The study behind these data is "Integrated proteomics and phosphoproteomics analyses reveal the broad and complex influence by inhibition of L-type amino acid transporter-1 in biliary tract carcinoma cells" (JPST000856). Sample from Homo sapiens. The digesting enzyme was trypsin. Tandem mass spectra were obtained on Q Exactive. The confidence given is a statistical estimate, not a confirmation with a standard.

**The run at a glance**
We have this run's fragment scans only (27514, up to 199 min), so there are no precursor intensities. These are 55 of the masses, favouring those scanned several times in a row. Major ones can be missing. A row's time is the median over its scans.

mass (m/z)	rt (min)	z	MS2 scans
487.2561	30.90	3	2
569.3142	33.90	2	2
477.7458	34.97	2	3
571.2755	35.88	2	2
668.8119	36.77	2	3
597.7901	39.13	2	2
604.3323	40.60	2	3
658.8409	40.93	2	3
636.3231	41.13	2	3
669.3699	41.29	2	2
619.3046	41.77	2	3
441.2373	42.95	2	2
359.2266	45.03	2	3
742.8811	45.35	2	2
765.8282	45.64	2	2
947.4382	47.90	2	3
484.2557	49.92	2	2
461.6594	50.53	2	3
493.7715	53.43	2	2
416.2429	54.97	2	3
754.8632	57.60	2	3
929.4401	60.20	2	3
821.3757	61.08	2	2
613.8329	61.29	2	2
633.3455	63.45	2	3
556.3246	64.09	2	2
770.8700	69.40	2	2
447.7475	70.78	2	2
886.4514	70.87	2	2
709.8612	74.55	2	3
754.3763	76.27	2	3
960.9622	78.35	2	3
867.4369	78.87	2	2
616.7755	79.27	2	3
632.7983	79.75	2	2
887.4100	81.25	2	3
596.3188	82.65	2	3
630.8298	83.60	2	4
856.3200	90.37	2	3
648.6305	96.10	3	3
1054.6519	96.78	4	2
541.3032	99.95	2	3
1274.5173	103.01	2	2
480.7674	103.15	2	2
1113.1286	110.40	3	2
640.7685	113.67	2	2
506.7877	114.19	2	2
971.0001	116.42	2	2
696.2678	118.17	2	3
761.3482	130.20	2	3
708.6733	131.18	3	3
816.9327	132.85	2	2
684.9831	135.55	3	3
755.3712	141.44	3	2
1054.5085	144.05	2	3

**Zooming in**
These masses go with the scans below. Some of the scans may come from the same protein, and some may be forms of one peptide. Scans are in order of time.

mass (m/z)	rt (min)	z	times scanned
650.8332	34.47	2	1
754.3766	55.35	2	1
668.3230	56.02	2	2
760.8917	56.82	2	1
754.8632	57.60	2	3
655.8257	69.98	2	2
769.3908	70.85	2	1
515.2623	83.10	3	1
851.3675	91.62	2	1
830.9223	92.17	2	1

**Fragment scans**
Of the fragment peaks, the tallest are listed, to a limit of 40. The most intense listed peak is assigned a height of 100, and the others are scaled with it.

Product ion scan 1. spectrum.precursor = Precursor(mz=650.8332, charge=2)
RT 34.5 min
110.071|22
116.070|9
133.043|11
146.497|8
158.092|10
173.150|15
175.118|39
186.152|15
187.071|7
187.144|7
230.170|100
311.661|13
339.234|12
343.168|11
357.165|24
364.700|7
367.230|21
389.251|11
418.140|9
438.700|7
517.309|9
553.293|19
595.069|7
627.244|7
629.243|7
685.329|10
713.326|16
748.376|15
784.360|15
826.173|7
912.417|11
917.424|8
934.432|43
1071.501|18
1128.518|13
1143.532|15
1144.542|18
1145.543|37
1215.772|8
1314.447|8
Top hit: (+229.16)-HGEC(+57.02)AQTIR (near certain)
Protein: Phospholipase A-2-activating protein (PLAA, Q9Y263)
Assignments:
110.071|22 <imm(H)>
116.070|9 <?>
133.043|11 <imm(C(cam))>
146.497|8 <?>
158.092|10 <y1-NH3>
173.150|15 <?>
175.118|39 <y1>
186.152|15 <?>
187.071|7 <internal GE>
187.144|7 <?>
230.170|100 <tag ion>
311.661|13 <?>
339.234|12 <a1>
343.168|11 <?>
357.165|24 <b4++>
364.700|7 <?>
367.230|21 <b1>
389.251|11 <y3>
418.140|9 <internal GEC(+57.02)A>
438.700|7 <?>
517.309|9 <y4>
553.293|19 <b3>
595.069|7 <?>
627.244|7 <?>
629.243|7 <?>
685.329|10 <a4>
713.326|16 <b4>
748.376|15 <y6>
784.360|15 <b5>
826.173|7 <?>
912.417|11 <b6>
917.424|8 <y8-NH3>
934.432|43 <y8>
1071.501|18 <?>
1128.518|13 <?>
1143.532|15 <?>
1144.542|18 <?>
1145.543|37 <?>
1215.772|8 <?>
1314.447|8 <?>

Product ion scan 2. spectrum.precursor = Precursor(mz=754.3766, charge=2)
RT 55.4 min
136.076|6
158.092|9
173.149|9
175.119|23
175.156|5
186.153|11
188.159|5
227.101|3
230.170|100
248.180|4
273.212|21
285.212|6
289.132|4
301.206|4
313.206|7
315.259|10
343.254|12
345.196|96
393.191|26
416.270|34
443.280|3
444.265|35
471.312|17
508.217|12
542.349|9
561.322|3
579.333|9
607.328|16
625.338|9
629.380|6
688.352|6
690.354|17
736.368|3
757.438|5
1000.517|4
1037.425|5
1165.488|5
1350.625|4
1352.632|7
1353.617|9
Top hit: (+229.16)-IQASQQDDSMR (very likely)
Protein: Lipolysis-stimulated lipoprotein receptor (LSR, Q86X29)
Assignments:
136.076|6 <?>
158.092|9 <y1-NH3>
173.149|9 <?>
175.119|23 <y1>
175.156|5 <?>
186.153|11 <?>
188.159|5 <?>
227.101|3 <?>
230.170|100 <tag ion>
248.180|4 <?>
273.212|21 <?>
285.212|6 <?>
289.132|4 <y2-NH3>
301.206|4 <?>
313.206|7 <?>
315.259|10 <a1>
343.254|12 <b1>
345.196|96 <?>
393.191|26 <y3>
416.270|34 <?>
443.280|3 <?>
444.265|35 <?>
471.312|17 <b2>
508.217|12 <y4>
542.349|9 <b3>
561.322|3 <?>
579.333|9 <?>
607.328|16 <?>
625.338|9 <?>
629.380|6 <b4>
688.352|6 <?>
690.354|17 <?>
736.368|3 <?>
757.438|5 <b5>
1000.517|4 <b7>
1037.425|5 <y9>
1165.488|5 <y10>
1350.625|4 <?>
1352.632|7 <?>
1353.617|9 <?>

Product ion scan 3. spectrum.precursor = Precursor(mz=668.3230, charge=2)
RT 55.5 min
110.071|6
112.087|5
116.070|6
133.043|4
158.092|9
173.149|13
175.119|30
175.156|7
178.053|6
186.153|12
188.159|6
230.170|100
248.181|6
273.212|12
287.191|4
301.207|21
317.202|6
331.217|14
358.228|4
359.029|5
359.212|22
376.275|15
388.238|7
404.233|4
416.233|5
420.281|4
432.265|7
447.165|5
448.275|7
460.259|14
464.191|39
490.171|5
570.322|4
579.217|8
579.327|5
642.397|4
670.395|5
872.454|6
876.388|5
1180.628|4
Top hit: (+229.16)-ETPLSN(+0.98)C(+57.02)ER (near certain)
Protein: Exosome complex component RRP45 (EXOSC9, Q06265)
Assignments:
110.071|6 <?>
112.087|5 <imm(R-NH3)>
116.070|6 <?>
133.043|4 <imm(C(cam))>
158.092|9 <y1-NH3>
173.149|13 <?>
175.119|30 <y1>
175.156|7 <?>
178.053|6 <?>
186.153|12 <?>
188.159|6 <?>
230.170|100 <tag ion>
248.181|6 <?>
273.212|12 <?>
287.191|4 <?>
301.207|21 <?>
317.202|6 <?>
331.217|14 <a1>
358.228|4 <?>
359.029|5 <?>
359.212|22 <b1>
376.275|15 <?>
388.238|7 <?>
404.233|4 <?>
416.233|5 <?>
420.281|4 <?>
432.265|7 <a2>
447.165|5 <y3-NH3>
448.275|7 <?>
460.259|14 <b2>
464.191|39 <y3>
490.171|5 <?>
570.322|4 <?>
579.217|8 <y4>
579.327|5 <?>
642.397|4 <a4>
670.395|5 <b4>
872.454|6 <b6>
876.388|5 <y7>
1180.628|4 <?>

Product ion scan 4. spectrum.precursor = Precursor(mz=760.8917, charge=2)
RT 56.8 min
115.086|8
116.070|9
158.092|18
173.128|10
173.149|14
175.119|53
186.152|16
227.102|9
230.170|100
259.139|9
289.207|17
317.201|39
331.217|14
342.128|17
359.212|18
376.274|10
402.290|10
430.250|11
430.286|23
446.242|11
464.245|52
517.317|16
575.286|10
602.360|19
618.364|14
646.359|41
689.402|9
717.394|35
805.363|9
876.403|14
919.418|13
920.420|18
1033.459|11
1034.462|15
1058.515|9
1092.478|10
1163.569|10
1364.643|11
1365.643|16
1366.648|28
Top hit: (+229.16)-ESQ(+0.98)TQDNITVR (likely); else (+229.16)-ESQTQ(+0.98)DNITVR (long shot)
The site of the modification is ambiguous.
Protein: Regulator of nonsense transcripts 1 (UPF1, Q92900)
Assignments, assuming the first:
115.086|8 <?>
116.070|9 <?>
158.092|18 <y1-NH3>
173.128|10 <?>
173.149|14 <?>
175.119|53 <y1>
186.152|16 <?>
227.102|9 <?>
230.170|100 <tag ion>
259.139|9 <?>
289.207|17 <?>
317.201|39 <?>
331.217|14 <a1>
342.128|17 <?>
359.212|18 <b1>
376.274|10 <?>
402.290|10 <?>
430.250|11 <?>
430.286|23 <?>
446.242|11 <b2>
464.245|52 <?>
517.317|16 <?>
575.286|10 <b3>
602.360|19 <y5>
618.364|14 <?>
646.359|41 <?>
689.402|9 <?>
717.394|35 <?>
805.363|9 <?>
876.403|14 <?>
919.418|13 <b6>
920.420|18 <?>
1033.459|11 <b7>
1034.462|15 <?>
1058.515|9 <y9-NH3>
1092.478|10 <?>
1163.569|10 <?>
1364.643|11 <?>
1365.643|16 <?>
1366.648|28 <?>

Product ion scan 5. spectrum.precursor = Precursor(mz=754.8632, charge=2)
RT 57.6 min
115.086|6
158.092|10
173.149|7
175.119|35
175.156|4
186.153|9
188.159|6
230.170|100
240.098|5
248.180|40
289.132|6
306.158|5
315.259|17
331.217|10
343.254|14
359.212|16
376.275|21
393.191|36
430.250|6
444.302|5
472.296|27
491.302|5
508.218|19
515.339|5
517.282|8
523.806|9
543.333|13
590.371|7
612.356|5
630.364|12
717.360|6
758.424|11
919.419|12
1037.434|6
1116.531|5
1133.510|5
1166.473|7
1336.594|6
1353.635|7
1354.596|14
Relative to scan 2, the neutral mass is about 0.97 Da heavier. Recurring here: scan 2's b1, y1, y3, y4 and y9. Moved by the same mass: that scan's b2 to 472.296, b3 to 543.333, b4 to 630.364, b5 to 758.424, y10 to 1166.473.
Top hit: (+229.16)-IQ(+0.98)ASQQDDSMR (near certain)
Protein: Lipolysis-stimulated lipoprotein receptor (LSR, Q86X29)
Assignments:
115.086|6 <?>
158.092|10 <y1-NH3>
173.149|7 <?>
175.119|35 <y1>
175.156|4 <?>
186.153|9 <?>
188.159|6 <?>
230.170|100 <tag ion>
240.098|5 <?>
248.180|40 <?>
289.132|6 <y2-NH3>
306.158|5 <y2>
315.259|17 <a1>
331.217|10 <?>
343.254|14 <b1>
359.212|16 <?>
376.275|21 <?>
393.191|36 <y3>
430.250|6 <?>
444.302|5 <a2>
472.296|27 <b2>
491.302|5 <?>
508.218|19 <y4>
515.339|5 <a3>
517.282|8 <?>
523.806|9 <?>
543.333|13 <b3>
590.371|7 <?>
612.356|5 <b4-H2O>
630.364|12 <b4>
717.360|6 <?>
758.424|11 <b5>
919.419|12 <?>
1037.434|6 <y9>
1116.531|5 <b8>
1133.510|5 <?>
1166.473|7 <y10>
1336.594|6 <?>
1353.635|7 <?>
1354.596|14 <?>

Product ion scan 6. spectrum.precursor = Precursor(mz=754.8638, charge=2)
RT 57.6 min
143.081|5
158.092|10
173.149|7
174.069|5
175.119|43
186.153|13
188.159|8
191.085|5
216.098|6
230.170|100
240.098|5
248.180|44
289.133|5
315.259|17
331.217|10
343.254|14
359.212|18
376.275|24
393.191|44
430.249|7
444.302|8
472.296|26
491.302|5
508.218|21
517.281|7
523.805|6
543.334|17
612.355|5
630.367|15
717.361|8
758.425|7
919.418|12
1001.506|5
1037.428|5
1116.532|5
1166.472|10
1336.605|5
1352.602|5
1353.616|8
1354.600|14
Same precursor as scan 5 and at about the same time. Shared peaks include scan 5's b4, b5, b8, y1, y3, y4, y9 and y10.
Top hit: (+229.16)-IQ(+0.98)ASQQDDSMR (near certain)
Protein: Lipolysis-stimulated lipoprotein receptor (LSR, Q86X29)
Assignments:
143.081|5 <?>
158.092|10 <y1-NH3>
173.149|7 <?>
174.069|5 <?>
175.119|43 <y1>
186.153|13 <?>
188.159|8 <?>
191.085|5 <?>
216.098|6 <internal SQ>
230.170|100 <tag ion>
240.098|5 <?>
248.180|44 <?>
289.133|5 <y2-NH3>
315.259|17 <a1>
331.217|10 <?>
343.254|14 <b1>
359.212|18 <?>
376.275|24 <?>
393.191|44 <y3>
430.249|7 <?>
444.302|8 <a2>
472.296|26 <b2>
491.302|5 <?>
508.218|21 <y4>
517.281|7 <?>
523.805|6 <?>
543.334|17 <b3>
612.355|5 <b4-H2O>
630.367|15 <b4>
717.361|8 <?>
758.425|7 <b5>
919.418|12 <?>
1001.506|5 <b7>
1037.428|5 <y9>
1116.532|5 <b8>
1166.472|10 <y10>
1336.605|5 <?>
1352.602|5 <?>
1353.616|8 <?>
1354.600|14 <?>

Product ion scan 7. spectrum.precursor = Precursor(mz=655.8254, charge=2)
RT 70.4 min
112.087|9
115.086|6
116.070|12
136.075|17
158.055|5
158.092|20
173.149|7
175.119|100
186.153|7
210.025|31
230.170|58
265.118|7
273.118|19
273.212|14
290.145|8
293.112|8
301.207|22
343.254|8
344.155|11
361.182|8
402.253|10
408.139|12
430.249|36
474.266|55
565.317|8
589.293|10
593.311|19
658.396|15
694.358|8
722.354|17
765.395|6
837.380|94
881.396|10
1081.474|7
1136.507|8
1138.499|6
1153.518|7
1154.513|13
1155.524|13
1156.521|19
Top hit: (+229.16)-AQ(+0.98)YEDIAN(+0.98)R (near certain)
Protein: Keratin, type II cytoskeletal 8 (KRT8, P05787) (or a close relative)
Assignments:
112.087|9 <imm(R-NH3)>
115.086|6 <?>
116.070|12 <?>
136.075|17 <imm(Y)>
158.055|5 <?>
158.092|20 <y1-NH3>
173.149|7 <?>
175.119|100 <y1>
186.153|7 <?>
210.025|31 <?>
230.170|58 <tag ion>
265.118|7 <internal Q(+0.98)Y-CO>
273.118|19 <y2-NH3>
273.212|14 <a1>
290.145|8 <y2>
293.112|8 <internal Q(+0.98)Y>
301.207|22 <b1>
343.254|8 <?>
344.155|11 <y3-NH3>
361.182|8 <y3>
402.253|10 <a2>
408.139|12 <internal YED>
430.249|36 <b2>
474.266|55 <y4>
565.317|8 <a3>
589.293|10 <y5>
593.311|19 <b3>
658.396|15 <?>
694.358|8 <a4>
722.354|17 <b4>
765.395|6 <?>
837.380|94 <b5>
881.396|10 <y7>
1081.474|7 <?>
1136.507|8 <?>
1138.499|6 <?>
1153.518|7 <?>
1154.513|13 <?>
1155.524|13 <?>
1156.521|19 <?>

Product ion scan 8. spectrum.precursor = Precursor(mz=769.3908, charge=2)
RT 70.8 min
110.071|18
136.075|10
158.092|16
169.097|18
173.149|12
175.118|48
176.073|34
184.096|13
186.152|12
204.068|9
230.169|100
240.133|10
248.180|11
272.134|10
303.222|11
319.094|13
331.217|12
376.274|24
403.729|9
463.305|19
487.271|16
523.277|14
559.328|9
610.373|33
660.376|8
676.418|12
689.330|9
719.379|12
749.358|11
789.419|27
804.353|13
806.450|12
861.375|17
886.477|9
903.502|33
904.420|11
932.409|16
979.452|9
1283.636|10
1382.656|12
Top hit: (+229.16)-TK(+100.02)TEISEMNR (very likely)
Protein: Keratin, type II cytoskeletal 8 (KRT8, P05787) (or a close relative)
Assignments:
110.071|18 <?>
136.075|10 <?>
158.092|16 <y1-NH3>
169.097|18 <?>
173.149|12 <?>
175.118|48 <y1>
176.073|34 <?>
184.096|13 <?>
186.152|12 <?>
204.068|9 <?>
230.169|100 <tag ion>
240.133|10 <?>
248.180|11 <?>
272.134|10 <y2-NH3>
303.222|11 <a1>
319.094|13 <?>
331.217|12 <b1>
376.274|24 <?>
403.729|9 <?>
463.305|19 <?>
487.271|16 <?>
523.277|14 <?>
559.328|9 <b2>
610.373|33 <?>
660.376|8 <b3>
676.418|12 <?>
689.330|9 <?>
719.379|12 <?>
749.358|11 <y6>
789.419|27 <b4>
804.353|13 <?>
806.450|12 <?>
861.375|17 <y7-NH3>
886.477|9 <?>
903.502|33 <?>
904.420|11 <?>
932.409|16 <?>
979.452|9 <y8>
1283.636|10 <?>
1382.656|12 <?>

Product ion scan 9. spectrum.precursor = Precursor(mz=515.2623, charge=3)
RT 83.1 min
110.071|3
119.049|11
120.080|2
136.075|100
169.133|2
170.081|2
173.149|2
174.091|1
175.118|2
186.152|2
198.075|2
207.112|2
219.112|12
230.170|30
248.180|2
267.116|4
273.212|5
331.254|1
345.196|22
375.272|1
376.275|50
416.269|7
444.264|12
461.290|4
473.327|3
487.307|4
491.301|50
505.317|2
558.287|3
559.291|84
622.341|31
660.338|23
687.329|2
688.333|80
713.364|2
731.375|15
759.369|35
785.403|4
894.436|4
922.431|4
Top hit: (+229.16)-DVDEAYMN(+0.98)K(+229.16) (near certain)
Protein: Keratin, type II cytoskeletal 8 (KRT8, P05787) (or a close relative)
Assignments:
110.071|3 <?>
119.049|11 <?>
120.080|2 <?>
136.075|100 <imm(Y)>
169.133|2 <?>
170.081|2 <?>
173.149|2 <?>
174.091|1 <?>
175.118|2 <?>
186.152|2 <?>
198.075|2 <?>
207.112|2 <?>
219.112|12 <?>
230.170|30 <tag ion>
248.180|2 <?>
267.116|4 <?>
273.212|5 <?>
331.254|1 <?>
345.196|22 <b1>
375.272|1 <?>
376.275|50 <y1>
416.269|7 <a2>
444.264|12 <b2>
461.290|4 <?>
473.327|3 <?>
487.307|4 <?>
491.301|50 <y2>
505.317|2 <?>
558.287|3 <?>
559.291|84 <b3>
622.341|31 <y3>
660.338|23 <a4>
687.329|2 <?>
688.333|80 <b4>
713.364|2 <?>
731.375|15 <a5>
759.369|35 <b5>
785.403|4 <y4>
894.436|4 <a6>
922.431|4 <b6>

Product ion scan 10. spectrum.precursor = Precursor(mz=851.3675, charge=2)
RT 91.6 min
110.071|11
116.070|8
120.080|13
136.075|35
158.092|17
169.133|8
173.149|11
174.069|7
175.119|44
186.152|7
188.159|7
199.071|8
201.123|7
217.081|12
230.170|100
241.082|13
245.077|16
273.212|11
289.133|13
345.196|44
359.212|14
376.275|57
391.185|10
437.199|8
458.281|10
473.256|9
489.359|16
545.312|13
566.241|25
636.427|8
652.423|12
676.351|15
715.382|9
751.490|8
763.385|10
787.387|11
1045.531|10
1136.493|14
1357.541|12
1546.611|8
Top hit: (+229.16)-DLSMSEEDQ(+0.98)MMR (near certain)
Protein: E3 ubiquitin-protein ligase HUWE1 (HUWE1, Q7Z6Z7)
Assignments:
110.071|11 <?>
116.070|8 <?>
120.080|13 <?>
136.075|35 <?>
158.092|17 <y1-NH3>
169.133|8 <?>
173.149|11 <?>
174.069|7 <?>
175.119|44 <y1>
186.152|7 <?>
188.159|7 <?>
199.071|8 <?>
201.123|7 <?>
217.081|12 <?>
230.170|100 <tag ion>
241.082|13 <?>
245.077|16 <?>
273.212|11 <?>
289.133|13 <y2-NH3>
345.196|44 <b1>
359.212|14 <?>
376.275|57 <?>
391.185|10 <?>
437.199|8 <y3>
458.281|10 <b2>
473.256|9 <?>
489.359|16 <?>
545.312|13 <b3>
566.241|25 <y4>
636.427|8 <?>
652.423|12 <?>
676.351|15 <b4>
715.382|9 <?>
751.490|8 <?>
763.385|10 <b5>
787.387|11 <?>
1045.531|10 <?>
1136.493|14 <b8>
1357.541|12 <y11>
1546.611|8 <?>

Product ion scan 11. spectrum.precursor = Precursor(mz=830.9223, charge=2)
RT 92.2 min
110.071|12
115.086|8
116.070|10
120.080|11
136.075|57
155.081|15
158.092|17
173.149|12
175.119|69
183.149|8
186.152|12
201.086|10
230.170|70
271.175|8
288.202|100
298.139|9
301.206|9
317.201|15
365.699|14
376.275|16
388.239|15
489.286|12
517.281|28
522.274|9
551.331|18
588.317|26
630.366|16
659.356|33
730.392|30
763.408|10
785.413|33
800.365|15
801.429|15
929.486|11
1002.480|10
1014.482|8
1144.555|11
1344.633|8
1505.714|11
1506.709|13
Top hit: (+229.16)-SAEAAAAQAEEDLR (near certain)
Protein: Torsin-4A (TOR4A, Q9NXH8)
Assignments:
110.071|12 <?>
115.086|8 <?>
116.070|10 <?>
120.080|11 <?>
136.075|57 <?>
155.081|15 <?>
158.092|17 <y1-NH3>
173.149|12 <?>
175.119|69 <y1>
183.149|8 <?>
186.152|12 <?>
201.086|10 <internal AE>
230.170|70 <tag ion>
271.175|8 <y2-NH3>
288.202|100 <y2>
298.139|9 <?>
301.206|9 <?>
317.201|15 <b1>
365.699|14 <?>
376.275|16 <?>
388.239|15 <b2>
489.286|12 <a3>
517.281|28 <b3>
522.274|9 <?>
551.331|18 <?>
588.317|26 <b4>
630.366|16 <?>
659.356|33 <b5>
730.392|30 <b6>
763.408|10 <?>
785.413|33 <?>
800.365|15 <?>
801.429|15 <b7>
929.486|11 <b8>
1002.480|10 <y9>
1014.482|8 <?>
1144.555|11 <y11>
1344.633|8 <y13>
1505.714|11 <?>
1506.709|13 <?>

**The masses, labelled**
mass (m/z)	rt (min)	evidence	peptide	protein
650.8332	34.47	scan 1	(+229.16)-HGEC(+57.02)AQTIR	PLAA
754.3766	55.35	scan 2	(+229.16)-IQASQQDDSMR	LSR
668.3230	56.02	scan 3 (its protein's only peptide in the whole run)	(+229.16)-ETPLSN(+0.98)C(+57.02)ER	EXOSC9 (rests on one peptide)
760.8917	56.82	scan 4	(+229.16)-ESQ(+0.98)TQDNITVR (site uncertain)	UPF1
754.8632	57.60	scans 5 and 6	(+229.16)-IQ(+0.98)ASQQDDSMR	LSR
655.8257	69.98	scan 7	(+229.16)-AQ(+0.98)YEDIAN(+0.98)R	KRT8 (or a close relative)
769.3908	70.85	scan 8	(+229.16)-TK(+100.02)TEISEMNR	KRT8 (or a close relative)
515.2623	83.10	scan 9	(+229.16)-DVDEAYMN(+0.98)K(+229.16)	KRT8 (or a close relative)
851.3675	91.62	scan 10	(+229.16)-DLSMSEEDQ(+0.98)MMR	HUWE1
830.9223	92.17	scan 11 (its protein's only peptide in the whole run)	(+229.16)-SAEAAAAQAEEDLR	TOR4A (rests on one peptide)

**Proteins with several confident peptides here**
- Scans 7, 8 and 9: 3 peptides of Keratin, type II cytoskeletal 8 (KRT8, P05787). These scans cover residues 199-207, 265-273 and 303-312 of its 483 residues. 1 of the peptides could also come from a close relative.